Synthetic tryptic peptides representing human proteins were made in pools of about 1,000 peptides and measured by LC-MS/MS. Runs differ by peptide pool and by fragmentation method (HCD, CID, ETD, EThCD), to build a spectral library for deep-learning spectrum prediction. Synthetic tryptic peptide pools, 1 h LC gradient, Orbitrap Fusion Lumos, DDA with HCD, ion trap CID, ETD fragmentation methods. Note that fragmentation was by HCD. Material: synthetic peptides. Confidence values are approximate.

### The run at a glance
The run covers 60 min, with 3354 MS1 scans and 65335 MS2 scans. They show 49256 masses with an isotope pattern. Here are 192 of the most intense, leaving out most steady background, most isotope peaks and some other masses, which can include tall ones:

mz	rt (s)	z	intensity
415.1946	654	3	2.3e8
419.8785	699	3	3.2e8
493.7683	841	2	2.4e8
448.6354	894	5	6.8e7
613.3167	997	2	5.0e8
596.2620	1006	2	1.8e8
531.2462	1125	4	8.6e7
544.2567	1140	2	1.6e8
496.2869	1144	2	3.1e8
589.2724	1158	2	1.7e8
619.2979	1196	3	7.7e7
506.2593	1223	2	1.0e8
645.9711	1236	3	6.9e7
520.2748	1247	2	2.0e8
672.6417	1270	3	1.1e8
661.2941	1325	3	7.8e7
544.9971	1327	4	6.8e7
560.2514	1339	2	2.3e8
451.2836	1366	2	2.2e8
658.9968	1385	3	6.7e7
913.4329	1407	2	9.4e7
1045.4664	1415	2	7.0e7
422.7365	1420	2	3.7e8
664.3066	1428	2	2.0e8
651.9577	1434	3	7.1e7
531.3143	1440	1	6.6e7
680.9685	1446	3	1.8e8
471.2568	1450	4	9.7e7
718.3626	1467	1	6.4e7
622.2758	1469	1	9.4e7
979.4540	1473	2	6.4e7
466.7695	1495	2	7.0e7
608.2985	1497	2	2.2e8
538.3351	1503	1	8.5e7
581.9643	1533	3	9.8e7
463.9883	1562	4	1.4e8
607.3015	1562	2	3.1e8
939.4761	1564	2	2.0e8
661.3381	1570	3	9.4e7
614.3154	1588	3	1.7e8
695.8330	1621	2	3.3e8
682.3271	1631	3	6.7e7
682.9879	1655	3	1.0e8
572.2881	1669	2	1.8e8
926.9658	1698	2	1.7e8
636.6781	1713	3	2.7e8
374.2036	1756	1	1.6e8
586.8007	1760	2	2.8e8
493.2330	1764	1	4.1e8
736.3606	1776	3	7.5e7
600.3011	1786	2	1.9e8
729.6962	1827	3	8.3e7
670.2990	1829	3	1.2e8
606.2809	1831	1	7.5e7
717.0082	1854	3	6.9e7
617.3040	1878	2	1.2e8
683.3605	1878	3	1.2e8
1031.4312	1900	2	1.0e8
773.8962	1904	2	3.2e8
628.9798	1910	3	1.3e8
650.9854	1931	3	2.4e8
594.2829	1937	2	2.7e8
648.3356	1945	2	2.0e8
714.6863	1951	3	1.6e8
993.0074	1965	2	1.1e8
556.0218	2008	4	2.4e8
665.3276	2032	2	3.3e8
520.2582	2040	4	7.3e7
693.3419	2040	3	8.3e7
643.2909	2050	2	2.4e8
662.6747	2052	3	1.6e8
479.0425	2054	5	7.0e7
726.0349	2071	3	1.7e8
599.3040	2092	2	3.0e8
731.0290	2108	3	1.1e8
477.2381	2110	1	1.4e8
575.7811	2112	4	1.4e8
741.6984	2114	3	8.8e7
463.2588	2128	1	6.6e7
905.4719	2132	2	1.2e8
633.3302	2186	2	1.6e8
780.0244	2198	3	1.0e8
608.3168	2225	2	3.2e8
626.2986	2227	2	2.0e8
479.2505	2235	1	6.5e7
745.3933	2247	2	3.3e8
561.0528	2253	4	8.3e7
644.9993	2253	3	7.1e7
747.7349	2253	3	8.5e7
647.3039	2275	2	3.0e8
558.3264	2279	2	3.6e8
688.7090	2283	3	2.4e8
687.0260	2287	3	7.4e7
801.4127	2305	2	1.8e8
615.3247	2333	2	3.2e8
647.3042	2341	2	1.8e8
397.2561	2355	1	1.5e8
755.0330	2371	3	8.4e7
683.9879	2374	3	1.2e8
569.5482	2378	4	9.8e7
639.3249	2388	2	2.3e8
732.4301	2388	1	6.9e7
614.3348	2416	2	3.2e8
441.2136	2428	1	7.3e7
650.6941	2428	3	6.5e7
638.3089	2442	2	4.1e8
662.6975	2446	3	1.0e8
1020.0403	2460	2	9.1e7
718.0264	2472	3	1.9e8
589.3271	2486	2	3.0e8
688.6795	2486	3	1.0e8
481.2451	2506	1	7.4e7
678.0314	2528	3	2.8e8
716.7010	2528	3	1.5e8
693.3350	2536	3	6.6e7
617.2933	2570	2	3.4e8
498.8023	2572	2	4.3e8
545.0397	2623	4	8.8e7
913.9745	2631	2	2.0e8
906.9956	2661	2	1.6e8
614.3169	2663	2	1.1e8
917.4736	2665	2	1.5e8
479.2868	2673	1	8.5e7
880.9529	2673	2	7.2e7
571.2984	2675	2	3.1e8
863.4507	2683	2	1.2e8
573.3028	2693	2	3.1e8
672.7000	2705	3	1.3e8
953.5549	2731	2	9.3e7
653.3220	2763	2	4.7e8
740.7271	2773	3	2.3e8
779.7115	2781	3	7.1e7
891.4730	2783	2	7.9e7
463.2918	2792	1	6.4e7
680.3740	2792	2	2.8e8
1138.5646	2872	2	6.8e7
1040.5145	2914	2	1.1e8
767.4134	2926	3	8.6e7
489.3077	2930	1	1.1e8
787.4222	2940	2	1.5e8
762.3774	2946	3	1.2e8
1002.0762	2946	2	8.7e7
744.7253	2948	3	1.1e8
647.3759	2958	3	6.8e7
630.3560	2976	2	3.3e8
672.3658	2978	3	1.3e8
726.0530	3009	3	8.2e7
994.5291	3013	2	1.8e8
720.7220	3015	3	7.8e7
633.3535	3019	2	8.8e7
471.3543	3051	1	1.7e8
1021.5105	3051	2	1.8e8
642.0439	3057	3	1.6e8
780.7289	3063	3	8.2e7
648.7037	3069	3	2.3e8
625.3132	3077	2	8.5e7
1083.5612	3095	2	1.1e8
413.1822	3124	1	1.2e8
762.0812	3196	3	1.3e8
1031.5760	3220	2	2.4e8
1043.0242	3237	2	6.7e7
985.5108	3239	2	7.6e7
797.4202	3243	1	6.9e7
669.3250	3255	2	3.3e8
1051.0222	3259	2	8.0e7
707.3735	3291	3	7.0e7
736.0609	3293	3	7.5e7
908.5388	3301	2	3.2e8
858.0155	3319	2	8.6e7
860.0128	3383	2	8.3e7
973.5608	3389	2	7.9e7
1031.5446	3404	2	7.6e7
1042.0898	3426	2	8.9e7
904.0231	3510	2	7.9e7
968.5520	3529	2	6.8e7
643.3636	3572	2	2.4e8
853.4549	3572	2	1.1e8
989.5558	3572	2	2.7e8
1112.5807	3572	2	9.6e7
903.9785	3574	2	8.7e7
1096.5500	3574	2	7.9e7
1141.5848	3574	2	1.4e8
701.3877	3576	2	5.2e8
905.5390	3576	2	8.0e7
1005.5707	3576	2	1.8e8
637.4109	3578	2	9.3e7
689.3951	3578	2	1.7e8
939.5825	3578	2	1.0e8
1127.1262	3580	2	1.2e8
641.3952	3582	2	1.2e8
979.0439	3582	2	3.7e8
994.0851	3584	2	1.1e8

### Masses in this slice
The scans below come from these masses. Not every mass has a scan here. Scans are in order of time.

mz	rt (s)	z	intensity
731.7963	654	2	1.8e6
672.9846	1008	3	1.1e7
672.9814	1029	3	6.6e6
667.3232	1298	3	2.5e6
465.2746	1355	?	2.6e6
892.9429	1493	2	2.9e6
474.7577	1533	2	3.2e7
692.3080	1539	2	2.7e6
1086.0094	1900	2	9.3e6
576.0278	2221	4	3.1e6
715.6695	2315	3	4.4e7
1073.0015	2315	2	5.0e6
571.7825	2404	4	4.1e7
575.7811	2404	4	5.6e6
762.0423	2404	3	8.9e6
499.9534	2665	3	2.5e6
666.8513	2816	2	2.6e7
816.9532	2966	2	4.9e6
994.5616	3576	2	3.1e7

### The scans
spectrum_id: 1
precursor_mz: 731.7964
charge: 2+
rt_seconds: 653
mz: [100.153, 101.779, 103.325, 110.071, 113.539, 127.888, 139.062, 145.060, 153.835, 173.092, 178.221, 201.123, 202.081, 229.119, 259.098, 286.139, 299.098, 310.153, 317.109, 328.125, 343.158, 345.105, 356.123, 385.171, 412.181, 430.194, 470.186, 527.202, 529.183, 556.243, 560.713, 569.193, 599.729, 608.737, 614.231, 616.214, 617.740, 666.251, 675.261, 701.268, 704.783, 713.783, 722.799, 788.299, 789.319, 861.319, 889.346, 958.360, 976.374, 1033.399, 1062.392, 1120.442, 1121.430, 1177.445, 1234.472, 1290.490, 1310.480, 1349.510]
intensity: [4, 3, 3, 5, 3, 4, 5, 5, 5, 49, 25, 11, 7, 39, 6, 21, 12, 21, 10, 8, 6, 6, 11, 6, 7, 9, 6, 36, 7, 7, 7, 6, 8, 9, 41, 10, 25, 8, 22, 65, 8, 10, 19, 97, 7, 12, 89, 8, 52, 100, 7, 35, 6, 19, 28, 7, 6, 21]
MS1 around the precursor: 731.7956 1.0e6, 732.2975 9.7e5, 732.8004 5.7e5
Sequences that fit: {"LDGGSGSTSSSGC[Carbamidomethyl]HPG": "near certain"}
Ion assignments:
- y11, 1033.399
- y8, 788.299
- y9, 889.346
- y7, 701.268
- y10, 976.374
- y2, 173.092
- y6, 614.231
- b2, 229.119
- y5, 527.202
- y12, 1120.442
- y14, 1234.472
- y14 2+, 617.740
- y15 2+, 675.261
- y15, 1349.510
- b3, 286.139
- y3, 310.153
- precursor-H2O 2+, 722.799
- y13, 1177.445
- a2, 201.123
- internal DGGS, 317.109
- b5, 430.194
- y14-H2O 2+, 608.737
- y10-H2O, 958.360
- y15-H2O 2+, 666.251
- b5-H2O, 412.181
- internal GGS, 202.081
- b7-H2O, 556.243
- b14, 1290.490
- y12 2+, 560.713
- y4, 470.186
- b4, 343.158
- y12 iso1, 1121.430
- imm(H), 110.071
- internal GS, 145.060

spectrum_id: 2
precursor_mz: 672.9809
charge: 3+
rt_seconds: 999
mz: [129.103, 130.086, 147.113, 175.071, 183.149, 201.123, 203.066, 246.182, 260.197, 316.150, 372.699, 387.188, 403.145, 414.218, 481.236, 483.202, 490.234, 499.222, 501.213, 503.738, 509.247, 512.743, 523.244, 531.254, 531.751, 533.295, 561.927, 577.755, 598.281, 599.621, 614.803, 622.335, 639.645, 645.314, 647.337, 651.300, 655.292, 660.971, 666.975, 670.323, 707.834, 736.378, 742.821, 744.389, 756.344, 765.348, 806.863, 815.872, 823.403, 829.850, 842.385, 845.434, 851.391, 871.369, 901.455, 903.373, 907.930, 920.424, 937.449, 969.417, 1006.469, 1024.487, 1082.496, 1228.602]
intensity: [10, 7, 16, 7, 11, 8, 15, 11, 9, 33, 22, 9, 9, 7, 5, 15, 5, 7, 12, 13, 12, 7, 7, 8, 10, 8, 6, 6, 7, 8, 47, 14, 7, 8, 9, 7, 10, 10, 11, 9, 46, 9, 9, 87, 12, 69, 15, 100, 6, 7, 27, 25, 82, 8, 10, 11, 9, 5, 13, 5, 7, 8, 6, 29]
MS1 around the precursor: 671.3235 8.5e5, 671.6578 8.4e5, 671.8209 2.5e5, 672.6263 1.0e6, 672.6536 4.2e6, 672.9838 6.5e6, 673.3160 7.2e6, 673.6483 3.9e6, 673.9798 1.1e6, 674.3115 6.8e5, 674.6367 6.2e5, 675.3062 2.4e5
Sequences that fit: {"LGNSHINSNSM[Oxidation]TPNGTEVK selected as M+1": "likely", "LGNSHINSN[Deamidated]SM[Oxidation]TPNGTEVK": "long shot"}
Ion assignments (top candidate):
- y7, 744.389
- y8, 845.434
- y7 2+, 372.699
- y1, 147.113
- b6, 622.335
- b10-H2O 2+, 503.738
- b9, 937.449
- b5, 509.247
- y2, 246.182
- precursor-NH3 3+, 666.975
- y1-H2O, 129.103
- y10-H2O 2+ iso1, 531.751
- y6, 647.337
- b7, 736.378
- internal GTEV, 387.188
- b10, 1024.487
- y10-H2O 2+, 531.254
- y5, 533.295
- b10-H2O, 1006.469
- b10 2+, 512.743
- internal PNGTEV, 598.281
- internal PNGTE, 499.222
- y8-H2O 2+, 414.218
- y1-NH3, 130.086
- b8, 823.403
- b11-NH3 2+, 577.755
- b9-NH3, 920.424

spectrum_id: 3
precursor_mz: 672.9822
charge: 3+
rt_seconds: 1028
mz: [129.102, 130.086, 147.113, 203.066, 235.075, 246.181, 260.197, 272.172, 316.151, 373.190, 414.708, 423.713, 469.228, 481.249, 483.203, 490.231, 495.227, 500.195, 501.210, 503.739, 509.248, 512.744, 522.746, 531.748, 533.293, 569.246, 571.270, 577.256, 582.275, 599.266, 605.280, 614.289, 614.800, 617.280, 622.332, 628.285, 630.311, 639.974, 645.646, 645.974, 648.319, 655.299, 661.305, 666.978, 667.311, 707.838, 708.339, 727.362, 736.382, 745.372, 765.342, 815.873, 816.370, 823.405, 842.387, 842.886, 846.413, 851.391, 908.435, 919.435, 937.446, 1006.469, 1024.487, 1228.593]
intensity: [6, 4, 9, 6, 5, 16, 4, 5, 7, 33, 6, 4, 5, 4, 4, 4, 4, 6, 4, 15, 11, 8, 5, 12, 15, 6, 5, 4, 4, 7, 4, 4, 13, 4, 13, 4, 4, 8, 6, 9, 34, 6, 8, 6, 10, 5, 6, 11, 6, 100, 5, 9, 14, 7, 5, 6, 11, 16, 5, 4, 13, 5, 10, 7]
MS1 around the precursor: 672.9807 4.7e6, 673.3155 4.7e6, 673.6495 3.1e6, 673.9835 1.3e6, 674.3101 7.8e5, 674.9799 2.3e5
Sequences that fit: {"LGNSHINSNSM[Oxidation]TPN[Deamidated]GTEVK": "near certain"}
Ion assignments:
- y7, 745.372
- y6, 648.319
- y7 2+, 373.190
- y2, 246.181
- b10-H2O 2+, 503.739
- y5, 533.293
- b9, 937.446
- b6, 622.332
- y8, 846.413
- y7-H2O, 727.362
- b5, 509.248
- precursor-NH3 3+, 667.311
- b10, 1024.487
- y1, 147.113
- b10 2+, 512.744
- y6-NH3 2+, 316.151
- internal PN[Deamidated]GTEV, 599.266
- b8, 823.405
- internal PN[Deamidated]GTE, 500.195
- y1-H2O, 129.102
- y8-H2O 2+, 414.708
- precursor-H2O 3+, 666.978
- b10-H2O, 1006.469
- b9 2+, 469.228
- internal SM[Oxidation], 235.075
- a5, 481.249
- y6-H2O, 630.311
- b9-H2O, 919.435
- b11-H2O 2+, 577.256
- y8 2+, 423.713
- y1-NH3, 130.086

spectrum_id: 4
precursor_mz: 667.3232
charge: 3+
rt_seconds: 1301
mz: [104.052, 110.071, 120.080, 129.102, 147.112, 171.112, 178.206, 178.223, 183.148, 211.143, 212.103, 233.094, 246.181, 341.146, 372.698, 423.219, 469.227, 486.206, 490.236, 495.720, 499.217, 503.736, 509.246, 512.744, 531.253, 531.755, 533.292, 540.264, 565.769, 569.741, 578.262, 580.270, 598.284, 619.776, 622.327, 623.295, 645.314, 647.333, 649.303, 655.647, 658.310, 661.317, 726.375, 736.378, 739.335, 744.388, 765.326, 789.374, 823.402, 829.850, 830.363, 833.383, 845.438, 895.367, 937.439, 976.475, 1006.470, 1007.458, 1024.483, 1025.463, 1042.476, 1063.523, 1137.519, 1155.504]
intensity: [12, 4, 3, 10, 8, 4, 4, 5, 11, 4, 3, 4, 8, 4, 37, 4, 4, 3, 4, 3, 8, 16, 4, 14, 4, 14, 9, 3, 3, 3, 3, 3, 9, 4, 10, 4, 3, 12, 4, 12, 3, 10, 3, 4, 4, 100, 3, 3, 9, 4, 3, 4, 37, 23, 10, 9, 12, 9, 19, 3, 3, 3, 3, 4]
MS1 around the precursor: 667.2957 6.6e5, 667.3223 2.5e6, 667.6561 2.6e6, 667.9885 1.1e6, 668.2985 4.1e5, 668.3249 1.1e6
Compared with scan 3, the neutral mass is about 16.98 Da lighter. The peaks in common include that scan's b8, b9, b9 2+, b10, b10 2+, y1, y2 and y5.
Sequences that fit: {"LGNSHINSNSMTPNGTEVK": "near certain"}
Ion assignments:
- y7, 744.388
- y8, 845.438
- y7 2+, 372.698
- b10, 1024.483
- b10-H2O 2+, 503.736
- b10 2+, 512.744
- b10-H2O, 1006.470
- imm(M), 104.052
- y6, 647.333
- precursor-H2O 3+, 661.317
- b6, 622.327
- b9, 937.439
- y1-H2O, 129.102
- internal PNGTEV, 598.284
- b8, 823.402
- y5, 533.292
- b10-NH3, 1007.458
- y9, 976.475
- y1, 147.112
- y2, 246.181
- internal PNGTE, 499.217
- imm(H), 110.071
- internal MT, 233.094
- y8 2+, 423.219
- b2, 171.112
- b7, 736.378
- b5, 509.246
- b12-H2O 2+, 619.776
- b11, 1155.504
- b9 2+, 469.227
- y10, 1063.523
- b11-NH3 2+, 569.741
- y7-H2O, 726.375
- b11 2+, 578.262
- y11-H2O 2+, 580.270
- b11-H2O, 1137.519
- internal PN, 212.103

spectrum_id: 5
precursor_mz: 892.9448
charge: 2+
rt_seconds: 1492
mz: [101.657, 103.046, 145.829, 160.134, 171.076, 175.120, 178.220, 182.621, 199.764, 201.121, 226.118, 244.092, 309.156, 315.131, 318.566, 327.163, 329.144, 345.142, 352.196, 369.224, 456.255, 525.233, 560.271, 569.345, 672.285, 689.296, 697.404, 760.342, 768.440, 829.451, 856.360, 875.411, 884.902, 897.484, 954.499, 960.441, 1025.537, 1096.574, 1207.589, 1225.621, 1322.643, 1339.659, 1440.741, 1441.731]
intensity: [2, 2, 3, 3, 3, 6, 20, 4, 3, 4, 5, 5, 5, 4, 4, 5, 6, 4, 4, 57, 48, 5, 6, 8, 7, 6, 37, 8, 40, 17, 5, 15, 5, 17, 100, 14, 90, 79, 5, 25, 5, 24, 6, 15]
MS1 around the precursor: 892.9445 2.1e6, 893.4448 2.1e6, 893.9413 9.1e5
Sequences that fit: {"VGSTTNEAAGEAGAISPPR": "near certain"}
Ion assignments:
- y10, 954.499
- y11, 1025.537
- y12, 1096.574
- y3, 369.224
- y4, 456.255
- y8, 768.440
- y7, 697.404
- y13, 1225.621
- y14, 1339.659
- y9, 897.484
- y5, 569.345
- b8, 760.342
- b7-NH3, 672.285
- internal EAAG, 329.144
- b6, 560.271
- y15, 1440.741
- y1, 175.120
- b7, 689.296
- b4-H2O, 327.163
- internal NE, 244.092
- b3-H2O, 226.118
- y13-H2O, 1207.589
- y14-NH3, 1322.643
- internal NEA, 315.131
- y3-NH3, 352.196
- internal TNE, 345.142
- internal IS, 201.121

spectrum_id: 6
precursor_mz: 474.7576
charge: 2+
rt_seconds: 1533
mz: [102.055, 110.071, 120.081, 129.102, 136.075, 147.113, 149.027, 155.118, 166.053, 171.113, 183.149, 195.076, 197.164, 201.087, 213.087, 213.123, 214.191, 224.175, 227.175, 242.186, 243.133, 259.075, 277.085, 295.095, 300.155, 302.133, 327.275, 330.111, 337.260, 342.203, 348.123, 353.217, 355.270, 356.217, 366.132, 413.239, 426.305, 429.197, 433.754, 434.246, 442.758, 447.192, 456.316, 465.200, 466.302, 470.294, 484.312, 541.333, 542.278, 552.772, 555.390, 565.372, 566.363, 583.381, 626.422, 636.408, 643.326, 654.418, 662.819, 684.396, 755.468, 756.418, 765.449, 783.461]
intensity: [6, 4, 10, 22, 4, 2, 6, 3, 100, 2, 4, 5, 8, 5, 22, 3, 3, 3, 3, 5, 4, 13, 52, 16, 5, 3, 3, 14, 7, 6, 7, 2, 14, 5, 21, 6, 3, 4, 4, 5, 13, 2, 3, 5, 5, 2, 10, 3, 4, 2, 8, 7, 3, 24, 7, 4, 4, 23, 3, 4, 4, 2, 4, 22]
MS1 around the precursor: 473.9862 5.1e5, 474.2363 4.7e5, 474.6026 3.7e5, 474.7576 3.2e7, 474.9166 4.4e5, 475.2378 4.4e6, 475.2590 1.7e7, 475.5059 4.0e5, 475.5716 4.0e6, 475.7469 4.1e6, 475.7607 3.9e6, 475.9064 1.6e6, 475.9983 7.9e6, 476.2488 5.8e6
Sequences that fit: {"KLIEVAEM[Oxidation]": "near certain"}
Ion assignments:
- y1, 166.053
- y2-H2O, 277.085
- b5, 583.381
- b6, 654.418
- b7, 783.461
- y3, 366.132
- y2, 295.095
- b3, 355.270
- precursor-CH4SO 2+, 442.758
- b4, 484.312
- a5, 555.390
- b3-H2O, 337.260
- b5-H2O, 565.372
- y3-H2O, 348.123
- a6, 626.422
- internal IEVA, 413.239
- imm(E), 102.055
- internal IEV, 342.203
- b4-H2O, 466.302
- b2, 242.186
- internal LIE, 356.217
- internal AE, 201.087
- internal EVA, 300.155
- y4, 465.200
- a7, 755.468
- b7-H2O, 765.449
- b6-H2O, 636.408
- y6-CH4SO, 643.326
- internal EVAE, 429.197
- internal IE, 243.133
- y3-CH4SO, 302.133
- a3, 327.275
- b2-H2O, 224.175
- a4, 456.316
- internal LI, 227.175
- a2, 214.191
- y7-CH4SO, 756.418
- internal VA, 171.113
- y4-H2O, 447.192

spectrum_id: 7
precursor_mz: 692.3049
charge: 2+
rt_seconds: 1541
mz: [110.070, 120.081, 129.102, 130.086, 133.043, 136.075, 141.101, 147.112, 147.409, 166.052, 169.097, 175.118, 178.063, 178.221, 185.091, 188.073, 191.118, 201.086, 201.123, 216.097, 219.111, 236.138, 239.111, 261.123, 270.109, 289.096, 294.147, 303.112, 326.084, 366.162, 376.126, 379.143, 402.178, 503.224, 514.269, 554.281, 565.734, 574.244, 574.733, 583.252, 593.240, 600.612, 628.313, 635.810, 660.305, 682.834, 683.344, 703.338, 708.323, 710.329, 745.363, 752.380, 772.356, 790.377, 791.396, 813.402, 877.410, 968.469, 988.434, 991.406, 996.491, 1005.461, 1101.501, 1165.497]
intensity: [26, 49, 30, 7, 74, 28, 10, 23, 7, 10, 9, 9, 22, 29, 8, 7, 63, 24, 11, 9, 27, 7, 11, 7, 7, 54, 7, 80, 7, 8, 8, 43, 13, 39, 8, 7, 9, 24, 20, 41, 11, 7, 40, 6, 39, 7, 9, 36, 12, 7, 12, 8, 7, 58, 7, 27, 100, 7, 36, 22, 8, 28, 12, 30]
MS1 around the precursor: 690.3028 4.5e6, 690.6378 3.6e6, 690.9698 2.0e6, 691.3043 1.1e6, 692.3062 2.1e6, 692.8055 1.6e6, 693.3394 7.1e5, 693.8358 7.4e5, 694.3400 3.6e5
Sequences that fit: {"AFC[Carbamidomethyl]QSSSLTVHM[Oxidation]": "near certain"}
Ion assignments:
- y8, 877.410
- y2, 303.112
- imm(C(cam)), 133.043
- a2, 191.118
- y7, 790.377
- internal C[Carbamidomethyl]Q, 289.096
- imm(F), 120.081
- b3, 379.143
- y10 2+, 583.252
- precursor-CH4SO 2+, 660.305
- y4, 503.224
- y9-NH3, 988.434
- y6, 703.338
- y10, 1165.497
- y9, 1005.461
- y8-CH4SO, 813.402
- b2, 219.111
- imm(H), 110.070
- y10-H2O 2+, 574.244
- y10-NH3 2+, 574.733
- y3, 402.178
- y10-CH4SO, 1101.501
- y2-CH4SO, 239.111
- internal SL, 201.123
- y1, 166.052
- internal QS, 216.097
- internal C[Carbamidomethyl]QS, 376.126
- y7-H2O, 772.356

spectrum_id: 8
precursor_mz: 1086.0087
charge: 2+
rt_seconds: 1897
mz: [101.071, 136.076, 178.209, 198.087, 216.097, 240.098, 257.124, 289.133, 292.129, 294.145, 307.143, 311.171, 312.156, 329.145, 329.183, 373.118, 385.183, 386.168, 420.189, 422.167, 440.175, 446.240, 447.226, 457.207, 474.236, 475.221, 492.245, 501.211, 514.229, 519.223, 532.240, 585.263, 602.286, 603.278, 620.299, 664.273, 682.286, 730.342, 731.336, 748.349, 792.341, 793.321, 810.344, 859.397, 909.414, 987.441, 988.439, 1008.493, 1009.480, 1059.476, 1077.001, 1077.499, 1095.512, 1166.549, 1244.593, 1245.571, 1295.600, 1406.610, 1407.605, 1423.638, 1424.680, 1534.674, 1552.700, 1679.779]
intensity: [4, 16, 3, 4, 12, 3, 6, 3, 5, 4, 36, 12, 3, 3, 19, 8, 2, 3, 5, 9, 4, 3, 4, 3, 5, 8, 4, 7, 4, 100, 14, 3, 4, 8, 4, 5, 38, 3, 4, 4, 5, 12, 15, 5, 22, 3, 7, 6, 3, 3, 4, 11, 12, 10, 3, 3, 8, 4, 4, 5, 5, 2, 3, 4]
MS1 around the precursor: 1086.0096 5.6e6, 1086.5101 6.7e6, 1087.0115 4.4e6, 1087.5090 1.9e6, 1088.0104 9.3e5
Sequences that fit: {"QSLYGAQQEASVVQYPDC[Carbamidomethyl]K": "near certain"}
Ion assignments:
- y4, 519.223
- y5, 682.286
- y2, 307.143
- y7, 909.414
- b3, 329.183
- imm(Y), 136.076
- y6, 810.344
- b5-NH3, 532.240
- y6-NH3, 793.321
- b2, 216.097
- y9, 1095.512
- b3-H2O, 311.171
- precursor-NH3 2+, 1077.499
- y10, 1166.549
- y3, 422.167
- b6-NH3, 603.278
- internal PDC[Carbamidomethyl], 373.118
- b4-NH3, 475.221
- y11, 1295.600
- b9-NH3, 988.439
- y4-H2O, 501.211
- internal QQ, 257.124
- y6-H2O, 792.341
- b8-NH3, 859.397
- b4-H2O, 474.236
- y5-H2O, 664.273
- internal YGAQ, 420.189
- y12, 1423.638
- internal QY, 292.129
- b6-H2O, 602.286
- b4, 492.245
- b7-NH3, 731.336
- y15, 1679.779
- b2-H2O, 198.087
- precursor-H2O 2+, 1077.001
- a1, 101.071
- b6, 620.299
- internal QQE, 386.168
- internal AQQE, 457.207
- b12-NH3, 1245.571
- y2-H2O, 289.133
- b12-H2O, 1244.593
- b10-NH3, 1059.476
- internal QEA, 329.145
- b3-NH3, 312.156
- y13-NH3, 1534.674
- internal GAQQ, 385.183

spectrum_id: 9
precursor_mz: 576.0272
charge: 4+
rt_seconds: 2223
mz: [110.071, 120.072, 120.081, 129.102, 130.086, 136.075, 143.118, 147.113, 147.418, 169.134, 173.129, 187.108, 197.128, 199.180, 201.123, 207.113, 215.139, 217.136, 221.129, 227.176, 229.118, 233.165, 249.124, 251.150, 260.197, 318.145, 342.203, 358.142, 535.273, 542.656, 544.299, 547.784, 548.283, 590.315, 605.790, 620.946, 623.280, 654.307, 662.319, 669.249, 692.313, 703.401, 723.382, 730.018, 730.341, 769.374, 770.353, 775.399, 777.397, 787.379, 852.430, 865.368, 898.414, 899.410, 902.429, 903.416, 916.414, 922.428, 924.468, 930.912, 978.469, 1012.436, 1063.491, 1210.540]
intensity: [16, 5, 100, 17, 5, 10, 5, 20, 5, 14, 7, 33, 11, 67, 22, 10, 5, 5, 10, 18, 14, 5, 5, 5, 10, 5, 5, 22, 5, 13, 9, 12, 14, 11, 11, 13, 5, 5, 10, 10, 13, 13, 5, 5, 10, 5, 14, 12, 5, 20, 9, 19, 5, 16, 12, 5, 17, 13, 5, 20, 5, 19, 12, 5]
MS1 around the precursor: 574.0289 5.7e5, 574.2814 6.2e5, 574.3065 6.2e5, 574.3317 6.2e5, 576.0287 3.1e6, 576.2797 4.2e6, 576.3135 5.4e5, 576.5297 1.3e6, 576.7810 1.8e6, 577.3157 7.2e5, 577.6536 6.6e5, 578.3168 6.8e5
Sequences that fit: {"IIDVN[Deamidated]DHSPVFFENEM[Oxidation]HLK": "very likely"}
Ion assignments:
- imm(F), 120.081
- a2, 199.180
- internal ID-CO, 201.123
- y1, 147.113
- y6, 787.379
- y15 2+, 930.912
- b17-H2O 2+, 1012.436
- b2, 227.176
- y7, 916.414
- y1-H2O, 129.102
- imm(H), 110.071
- internal ID, 229.118
- internal PV-CO, 169.134
- y6-NH3, 770.353
- y15 3+, 620.946
- y17 3+, 692.313
- y8, 1063.491
- internal PV, 197.128
- y9 2+, 605.790
- y2, 260.197
- y4, 544.299
- y7-CH4SO, 852.430
- y1-NH3, 130.086
- b6-NH3, 654.307
- y6-H2O, 769.374
- b3, 342.203
- internal HL, 251.150
- y6-CH4SO, 723.382
- y7-H2O, 898.414

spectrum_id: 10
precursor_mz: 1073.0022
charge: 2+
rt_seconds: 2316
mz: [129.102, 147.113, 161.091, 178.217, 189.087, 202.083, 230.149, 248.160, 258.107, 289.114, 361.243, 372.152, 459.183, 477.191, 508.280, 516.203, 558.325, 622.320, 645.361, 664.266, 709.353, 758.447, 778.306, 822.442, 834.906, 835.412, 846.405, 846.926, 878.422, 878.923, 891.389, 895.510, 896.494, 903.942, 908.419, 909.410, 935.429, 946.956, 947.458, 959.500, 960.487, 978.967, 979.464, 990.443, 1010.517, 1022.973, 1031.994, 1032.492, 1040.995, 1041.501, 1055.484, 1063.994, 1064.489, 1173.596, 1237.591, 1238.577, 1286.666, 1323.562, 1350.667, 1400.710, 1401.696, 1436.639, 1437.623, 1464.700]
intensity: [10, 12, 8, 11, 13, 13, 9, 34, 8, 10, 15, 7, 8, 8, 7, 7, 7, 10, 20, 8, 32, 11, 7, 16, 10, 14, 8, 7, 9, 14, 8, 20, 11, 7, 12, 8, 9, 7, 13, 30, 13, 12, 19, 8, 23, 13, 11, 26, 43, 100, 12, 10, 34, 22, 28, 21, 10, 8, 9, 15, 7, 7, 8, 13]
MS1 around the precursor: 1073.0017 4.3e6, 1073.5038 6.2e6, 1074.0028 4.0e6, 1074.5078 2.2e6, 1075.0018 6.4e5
Sequences that fit: {"TSSNSGFNLYDHLSNM[Oxidation]LTK": "near certain"}
Ion assignments:
- precursor-CH4SO 2+ iso1, 1041.501
- precursor-CH4SO 2+, 1040.995
- precursor-NH3 2+, 1064.489
- y2, 248.160
- y6, 709.353
- y8, 959.500
- y10, 1237.591
- y9-CH4SO, 1010.517
- y10-CH4SO, 1173.596
- y10 iso1, 1238.577
- y6-CH4SO, 645.361
- y8-CH4SO, 895.510
- y17 2+ iso1, 979.464
- y7, 822.442
- y12-CH4SO, 1400.710
- y3, 361.243
- y15 2+ iso1, 878.923
- y14 2+ iso1, 835.412
- y17-CH4SO 2+ iso1, 947.458
- y12, 1464.700
- internal SN, 202.083
- b2, 189.087
- y8 iso1, 960.487
- y1, 147.113
- b9, 908.419
- y17 2+, 978.967
- y7-CH4SO, 758.447
- y14 2+, 834.906
- y1-H2O, 129.102
- y5, 622.320
- precursor-H2O 2+, 1063.994
- y11-CH4SO, 1286.666
- internal SSN, 289.114
- y11, 1350.667
- y15 2+, 878.422
- y16 2+, 935.429
- y2-H2O, 230.149
- b5-H2O, 459.183
- b9 iso1, 909.410
- b3-H2O, 258.107
- b5, 477.191
- a2, 161.091
- b9-NH3, 891.389
- b13 iso1, 1437.623
- b7-NH3, 664.266
- b12, 1323.562
- b8-NH3, 778.306
- y17-CH4SO 2+, 946.956
- y12-CH4SO iso1, 1401.696
- b13, 1436.639
- b6-H2O, 516.203
- y4, 508.280
- b4-H2O, 372.152
- y5-CH4SO, 558.325

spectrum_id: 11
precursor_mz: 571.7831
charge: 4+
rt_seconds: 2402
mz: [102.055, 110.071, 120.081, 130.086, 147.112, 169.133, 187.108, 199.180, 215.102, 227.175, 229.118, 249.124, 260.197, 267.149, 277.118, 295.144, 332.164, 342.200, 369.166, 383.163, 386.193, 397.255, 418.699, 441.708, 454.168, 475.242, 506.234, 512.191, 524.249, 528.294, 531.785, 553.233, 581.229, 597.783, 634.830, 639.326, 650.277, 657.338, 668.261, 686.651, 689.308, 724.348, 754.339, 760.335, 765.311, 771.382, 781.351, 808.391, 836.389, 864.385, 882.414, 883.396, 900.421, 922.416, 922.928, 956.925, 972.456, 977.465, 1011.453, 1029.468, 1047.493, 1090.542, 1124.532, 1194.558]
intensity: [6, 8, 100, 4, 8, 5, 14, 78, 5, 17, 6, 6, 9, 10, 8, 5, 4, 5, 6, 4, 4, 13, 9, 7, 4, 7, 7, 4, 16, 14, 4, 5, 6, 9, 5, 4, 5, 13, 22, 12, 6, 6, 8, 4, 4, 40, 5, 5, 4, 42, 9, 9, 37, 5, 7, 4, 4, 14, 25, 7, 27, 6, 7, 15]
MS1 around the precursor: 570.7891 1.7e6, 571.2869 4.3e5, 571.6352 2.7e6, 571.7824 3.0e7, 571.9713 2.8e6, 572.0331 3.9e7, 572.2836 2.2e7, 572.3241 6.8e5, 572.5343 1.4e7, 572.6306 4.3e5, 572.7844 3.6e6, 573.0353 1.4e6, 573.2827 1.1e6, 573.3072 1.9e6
Relative to scan 9, this peptide measures about 16.98 Da lighter. The peaks in common include that scan's b2, b3, y1 and y2. Shifted by that mass, divided by the ion's charge: that scan's y15 2+ to 922.416, y17 3+ to 686.651.
Sequences that fit: {"IIDVNDHSPVFFENEMHLK": "near certain"}
Ion assignments:
- imm(F), 120.081
- a2, 199.180
- y6, 771.382
- y7, 900.421
- y8, 1047.493
- b2, 227.175
- y8 2+, 524.249
- y9, 1194.558
- internal DV-CO, 187.108
- y4, 528.294
- y3, 397.255
- y5, 657.338
- y17 3+, 686.651
- internal FF-CO, 267.149
- y7-NH3, 883.396
- y2, 260.197
- y7-H2O, 882.414
- y9 2+, 597.783
- internal FE, 277.118
- y1, 147.112
- imm(H), 110.071
- y7-H2O 2+, 441.708
- y17 2+, 1029.468
- y15 2+ iso1, 922.928
- imm(E), 102.055
- y18 3+, 724.348
- internal ID, 229.118
- b10, 1090.542
- internal FE-CO, 249.124
- internal FF, 295.144
- y15 2+, 922.416
- internal DV, 215.102
- b3, 342.200
- y6 2+, 386.193
- y5-H2O, 639.326
- internal NDHS, 454.168
- y1-NH3, 130.086
- internal NEMH, 512.191

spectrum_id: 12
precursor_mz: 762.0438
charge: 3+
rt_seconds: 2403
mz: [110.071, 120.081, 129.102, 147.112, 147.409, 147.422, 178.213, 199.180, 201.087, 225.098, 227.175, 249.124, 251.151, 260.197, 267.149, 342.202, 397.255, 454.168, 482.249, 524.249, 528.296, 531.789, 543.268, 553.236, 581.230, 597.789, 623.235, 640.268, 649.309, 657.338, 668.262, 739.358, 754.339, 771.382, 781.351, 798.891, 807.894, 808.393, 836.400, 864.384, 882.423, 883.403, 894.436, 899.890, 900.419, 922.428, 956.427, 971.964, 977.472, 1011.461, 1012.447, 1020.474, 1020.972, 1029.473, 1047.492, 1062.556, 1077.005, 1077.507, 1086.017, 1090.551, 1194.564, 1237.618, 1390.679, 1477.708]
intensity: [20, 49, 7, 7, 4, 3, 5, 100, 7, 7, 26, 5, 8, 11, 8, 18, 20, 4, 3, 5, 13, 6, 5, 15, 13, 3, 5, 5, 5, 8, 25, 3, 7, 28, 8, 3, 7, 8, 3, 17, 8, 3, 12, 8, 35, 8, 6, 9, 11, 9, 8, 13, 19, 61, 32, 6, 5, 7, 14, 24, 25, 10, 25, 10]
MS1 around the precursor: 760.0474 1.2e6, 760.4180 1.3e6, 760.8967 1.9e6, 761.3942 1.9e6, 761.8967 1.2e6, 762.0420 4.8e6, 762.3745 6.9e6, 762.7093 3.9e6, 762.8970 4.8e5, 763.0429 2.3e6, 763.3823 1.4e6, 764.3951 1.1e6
The same neutral mass as scan 11, in a different charge state and at about the same time. Recurring here: scan 11's y6, y7, y8, y8 2+, y9, y9 2+, y15 2+ and y17 2+.
Sequences that fit: {"IIDVNDHSPVFFENEMHLK": "near certain"}
Ion assignments:
- a2, 199.180
- y17 2+, 1029.473
- imm(F), 120.081
- y7, 900.419
- y8, 1047.492
- y6, 771.382
- b2, 227.175
- y11, 1390.679
- y9, 1194.564
- b10, 1090.551
- y3, 397.255
- imm(H), 110.071
- y17-H2O 2+ iso1, 1020.972
- b3, 342.202
- y18 2+, 1086.017
- y4, 528.296
- y17-H2O 2+, 1020.474
- b8, 894.436
- y2, 260.197
- y12, 1477.708
- b11, 1237.618
- y16 2+, 971.964
- internal HL, 251.151
- y13 2+ iso1, 808.393
- y15 2+, 922.428
- y5, 657.338
- y18-NH3 2+, 1077.507
- internal HS, 225.098
- y13 2+, 807.894
- y1-H2O, 129.102
- y1, 147.112
- a10, 1062.556
- y8 2+, 524.249
- y18-H2O 2+, 1077.005
- internal NDHS, 454.168
- y12 2+, 739.358
- y9 2+, 597.789
- y7-NH3, 883.403
- y13-H2O 2+, 798.891

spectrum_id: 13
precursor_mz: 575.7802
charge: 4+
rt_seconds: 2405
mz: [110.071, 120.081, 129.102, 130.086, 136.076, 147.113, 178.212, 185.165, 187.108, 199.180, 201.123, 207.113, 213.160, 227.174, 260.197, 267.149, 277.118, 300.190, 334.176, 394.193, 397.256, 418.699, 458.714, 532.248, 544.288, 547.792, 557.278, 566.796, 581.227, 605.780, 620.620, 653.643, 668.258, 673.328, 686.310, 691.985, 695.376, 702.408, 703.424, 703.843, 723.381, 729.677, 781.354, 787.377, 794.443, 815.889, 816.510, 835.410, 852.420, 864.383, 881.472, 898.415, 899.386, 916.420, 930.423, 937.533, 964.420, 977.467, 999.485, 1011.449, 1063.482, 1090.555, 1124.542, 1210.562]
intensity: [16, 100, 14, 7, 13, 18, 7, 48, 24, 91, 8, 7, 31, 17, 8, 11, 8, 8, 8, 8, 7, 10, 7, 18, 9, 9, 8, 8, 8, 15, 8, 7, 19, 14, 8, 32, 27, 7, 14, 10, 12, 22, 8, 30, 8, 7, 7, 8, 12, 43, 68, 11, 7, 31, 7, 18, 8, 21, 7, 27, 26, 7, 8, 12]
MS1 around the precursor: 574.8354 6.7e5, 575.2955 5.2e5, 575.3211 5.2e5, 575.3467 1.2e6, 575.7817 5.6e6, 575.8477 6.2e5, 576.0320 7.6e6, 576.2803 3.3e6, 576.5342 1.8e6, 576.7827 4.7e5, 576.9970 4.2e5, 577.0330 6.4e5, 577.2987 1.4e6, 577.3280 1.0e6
Compared with scan 9, this peptide measures about 0.99 Da lighter. Shared peaks include that scan's b2, y1, y2, y4, y6, y7, y8 and y9 2+. Moved by the same mass, divided by the ion's charge: scan 9's y15 2+ to 930.423, y15 3+ to 620.620, y17 3+ to 691.985.
Sequences that fit: {"IIDVNDHSPVFFENEM[Oxidation]HLK": "near certain"}
Ion assignments:
- imm(F), 120.081
- a2, 199.180
- y17 3+, 691.985
- y7, 916.420
- y6, 787.377
- y8, 1063.482
- y18 3+, 729.677
- y8 2+, 532.248
- y1, 147.113
- b2, 227.174
- imm(H), 110.071
- y9 2+, 605.780
- y5, 673.328
- y1-H2O, 129.102
- y9, 1210.562
- y7-CH4SO, 852.420
- y6-CH4SO, 723.381
- y7-H2O, 898.415
- y11 2+, 703.843
- y4, 544.288
- y2, 260.197
- y6 2+, 394.193
- y15 3+, 620.620
- internal FE, 277.118
- y3, 397.256
- y15 2+, 930.423
- y7 2+, 458.714
- y7-NH3, 899.386
- y16 3+, 653.643
- y1-NH3, 130.086
- b10, 1090.555
- y8-CH4SO, 999.485
- y13 2+, 815.889

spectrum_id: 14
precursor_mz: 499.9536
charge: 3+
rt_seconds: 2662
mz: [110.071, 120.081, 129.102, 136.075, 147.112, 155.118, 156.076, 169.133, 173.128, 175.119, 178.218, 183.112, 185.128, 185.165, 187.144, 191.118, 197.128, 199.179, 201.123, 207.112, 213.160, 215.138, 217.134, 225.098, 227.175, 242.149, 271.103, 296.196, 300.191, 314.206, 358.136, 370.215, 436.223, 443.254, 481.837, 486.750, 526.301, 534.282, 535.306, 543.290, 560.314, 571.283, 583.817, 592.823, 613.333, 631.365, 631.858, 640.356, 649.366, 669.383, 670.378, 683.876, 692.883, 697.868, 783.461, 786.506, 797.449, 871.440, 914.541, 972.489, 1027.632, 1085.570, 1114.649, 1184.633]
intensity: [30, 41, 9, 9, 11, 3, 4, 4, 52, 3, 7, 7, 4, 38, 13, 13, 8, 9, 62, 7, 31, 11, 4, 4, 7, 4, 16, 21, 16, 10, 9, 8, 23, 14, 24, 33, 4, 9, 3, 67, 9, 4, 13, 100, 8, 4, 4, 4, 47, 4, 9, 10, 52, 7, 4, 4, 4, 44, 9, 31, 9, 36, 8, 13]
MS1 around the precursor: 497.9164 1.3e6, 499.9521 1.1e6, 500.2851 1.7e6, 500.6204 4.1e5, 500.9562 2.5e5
Sequences that fit: {"LSIVLTPRFLSHD": "near certain"}
Ion assignments:
- y10 2+, 592.823
- y9 2+, 543.290
- b2, 201.123
- a2, 173.128
- y12 2+, 692.883
- y11 2+, 649.366
- y7, 871.440
- imm(F), 120.081
- internal IV-CO, 185.165
- y9, 1085.570
- y8 2+, 486.750
- y8, 972.489
- internal IV, 213.160
- imm(H), 110.071
- y7 2+, 436.223
- b3-H2O, 296.196
- y2, 271.103
- internal SIV, 300.191
- y10-H2O 2+, 583.817
- internal LT-CO, 187.144
- y10, 1184.633
- internal LT, 215.138
- y12-H2O 2+, 683.876
- b3, 314.206
- b9, 1027.632
- y3, 358.136
- y9-H2O 2+, 534.282
- internal LT-H2O, 197.128
- b2-H2O, 183.112
- y11-H2O 2+, 640.356
- internal SH, 225.098

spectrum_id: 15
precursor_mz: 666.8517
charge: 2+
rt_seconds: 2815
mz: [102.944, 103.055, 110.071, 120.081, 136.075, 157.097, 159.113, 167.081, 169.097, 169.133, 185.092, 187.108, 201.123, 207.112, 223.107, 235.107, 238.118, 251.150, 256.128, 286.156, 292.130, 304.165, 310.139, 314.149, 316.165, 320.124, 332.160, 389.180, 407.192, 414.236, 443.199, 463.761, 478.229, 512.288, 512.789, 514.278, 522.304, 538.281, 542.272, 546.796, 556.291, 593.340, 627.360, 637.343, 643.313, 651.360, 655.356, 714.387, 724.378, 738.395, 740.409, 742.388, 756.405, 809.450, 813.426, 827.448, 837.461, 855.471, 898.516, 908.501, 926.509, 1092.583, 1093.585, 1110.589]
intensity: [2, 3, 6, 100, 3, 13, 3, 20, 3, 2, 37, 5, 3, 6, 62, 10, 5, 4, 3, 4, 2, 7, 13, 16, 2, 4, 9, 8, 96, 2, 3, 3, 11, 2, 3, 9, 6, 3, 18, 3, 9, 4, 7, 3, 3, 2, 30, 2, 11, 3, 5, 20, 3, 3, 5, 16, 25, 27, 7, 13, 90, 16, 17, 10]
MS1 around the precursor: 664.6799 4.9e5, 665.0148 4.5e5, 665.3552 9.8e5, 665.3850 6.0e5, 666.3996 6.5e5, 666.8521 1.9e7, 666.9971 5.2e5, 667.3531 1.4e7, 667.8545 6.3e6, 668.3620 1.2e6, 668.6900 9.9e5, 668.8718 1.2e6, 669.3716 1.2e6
Sequences that fit: {"VSFAHLSLAPSFG": "near certain"}
Ion assignments:
- imm(F), 120.081
- y4, 407.192
- b9, 926.509
- y2, 223.107
- internal PS, 185.092
- b6, 655.356
- b8, 855.471
- b8-H2O, 837.461
- b7, 742.388
- internal PS-H2O, 167.081
- b5, 542.272
- b11-H2O iso1, 1093.585
- internal PSF-H2O, 314.149
- b11-H2O, 1092.583
- y3, 310.139
- internal PS-CO, 157.097
- b9-H2O, 908.501
- y5, 478.229
- b7-H2O, 724.378
- internal SF, 235.107
- b11, 1110.589
- internal PSF, 332.160
- a5, 514.278
- y4-H2O, 389.180
- a9, 898.516
- a6, 627.360
- imm(H), 110.071
- internal SF-CO, 207.112
- b2, 187.108
- internal APS-H2O, 238.118
- internal HL, 251.150
- internal LS, 201.123
- a2, 159.113
- internal APS, 256.128
- b11-H2O 2+, 546.796
- internal SFAH, 443.199
- b2-H2O, 169.097
- b9 2+, 463.761
- b6-H2O, 637.343
- y3-H2O, 292.130
- b3-H2O, 316.165
- b10 2+, 512.288
- a7, 714.387

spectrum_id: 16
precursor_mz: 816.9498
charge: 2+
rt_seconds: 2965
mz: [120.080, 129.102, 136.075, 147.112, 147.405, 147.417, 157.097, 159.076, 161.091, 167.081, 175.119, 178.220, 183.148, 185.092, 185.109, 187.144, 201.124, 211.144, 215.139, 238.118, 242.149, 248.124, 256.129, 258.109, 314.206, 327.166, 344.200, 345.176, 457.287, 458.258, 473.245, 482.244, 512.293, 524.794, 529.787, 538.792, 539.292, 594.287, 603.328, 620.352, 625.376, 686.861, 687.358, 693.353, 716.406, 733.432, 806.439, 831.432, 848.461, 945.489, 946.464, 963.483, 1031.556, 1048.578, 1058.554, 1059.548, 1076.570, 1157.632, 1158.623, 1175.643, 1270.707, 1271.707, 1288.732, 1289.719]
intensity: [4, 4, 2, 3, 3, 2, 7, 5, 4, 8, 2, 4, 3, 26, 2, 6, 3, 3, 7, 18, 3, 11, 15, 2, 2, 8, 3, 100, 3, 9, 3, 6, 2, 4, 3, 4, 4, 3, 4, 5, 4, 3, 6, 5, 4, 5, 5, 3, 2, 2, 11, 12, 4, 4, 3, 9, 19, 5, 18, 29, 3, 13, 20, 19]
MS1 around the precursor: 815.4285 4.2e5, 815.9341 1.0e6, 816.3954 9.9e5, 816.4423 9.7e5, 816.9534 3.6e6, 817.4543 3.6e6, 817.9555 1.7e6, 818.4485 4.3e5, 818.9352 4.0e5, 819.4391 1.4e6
Sequences that fit: {"QLQIHLDDIVIPSAA": "near certain"}
Ion assignments:
- y4, 345.176
- b10, 1175.643
- internal PS, 185.092
- b11, 1288.732
- b11 iso1, 1289.719
- b9, 1076.570
- internal PSA-H2O, 238.118
- b10-NH3, 1158.623
- internal PSA, 256.129
- b11-NH3, 1271.707
- b8, 963.483
- y3, 248.124
- b8-NH3, 946.464
- y5, 458.258
- b9-NH3, 1059.548
- internal PS-H2O, 167.081
- y4-H2O, 327.166
- internal PS-CO, 157.097
- b8 2+, 482.244
- internal SA, 159.076
- b5, 620.352
- b10-H2O, 1157.632
- b6, 733.432
- b9 2+ iso1, 539.292
- y2, 161.091
- b5-NH3, 603.328
- b6-NH3, 716.406
- a9, 1048.578
- b9 2+, 538.792
- b9-H2O, 1058.554
- b7-NH3, 831.432
- internal IP, 211.144
- b11-H2O, 1270.707
- b8-H2O 2+, 473.245
- b2, 242.149
- b9-H2O 2+, 529.787
- internal IP-CO, 183.148
- b8-H2O, 945.489
- b7, 848.461

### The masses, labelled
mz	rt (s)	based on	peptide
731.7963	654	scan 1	LDGGSGSTSSSGC[Carbamidomethyl]HPG
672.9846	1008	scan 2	LGNSHINSNSM[Oxidation]TPNGTEVK selected as M+1 (uncertain)
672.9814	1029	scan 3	LGNSHINSNSM[Oxidation]TPN[Deamidated]GTEVK
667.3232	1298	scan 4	LGNSHINSNSMTPNGTEVK
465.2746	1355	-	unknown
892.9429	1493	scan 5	VGSTTNEAAGEAGAISPPR
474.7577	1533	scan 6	KLIEVAEM[Oxidation]
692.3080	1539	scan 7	AFC[Carbamidomethyl]QSSSLTVHM[Oxidation]
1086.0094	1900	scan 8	QSLYGAQQEASVVQYPDC[Carbamidomethyl]K
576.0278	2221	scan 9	IIDVN[Deamidated]DHSPVFFENEM[Oxidation]HLK
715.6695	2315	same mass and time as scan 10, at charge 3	TSSNSGFNLYDHLSNM[Oxidation]LTK
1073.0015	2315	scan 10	TSSNSGFNLYDHLSNM[Oxidation]LTK
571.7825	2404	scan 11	IIDVNDHSPVFFENEMHLK
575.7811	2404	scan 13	IIDVNDHSPVFFENEM[Oxidation]HLK
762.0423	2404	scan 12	IIDVNDHSPVFFENEMHLK
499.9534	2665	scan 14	LSIVLTPRFLSHD
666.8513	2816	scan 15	VSFAHLSLAPSFG
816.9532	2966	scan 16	QLQIHLDDIVIPSAA
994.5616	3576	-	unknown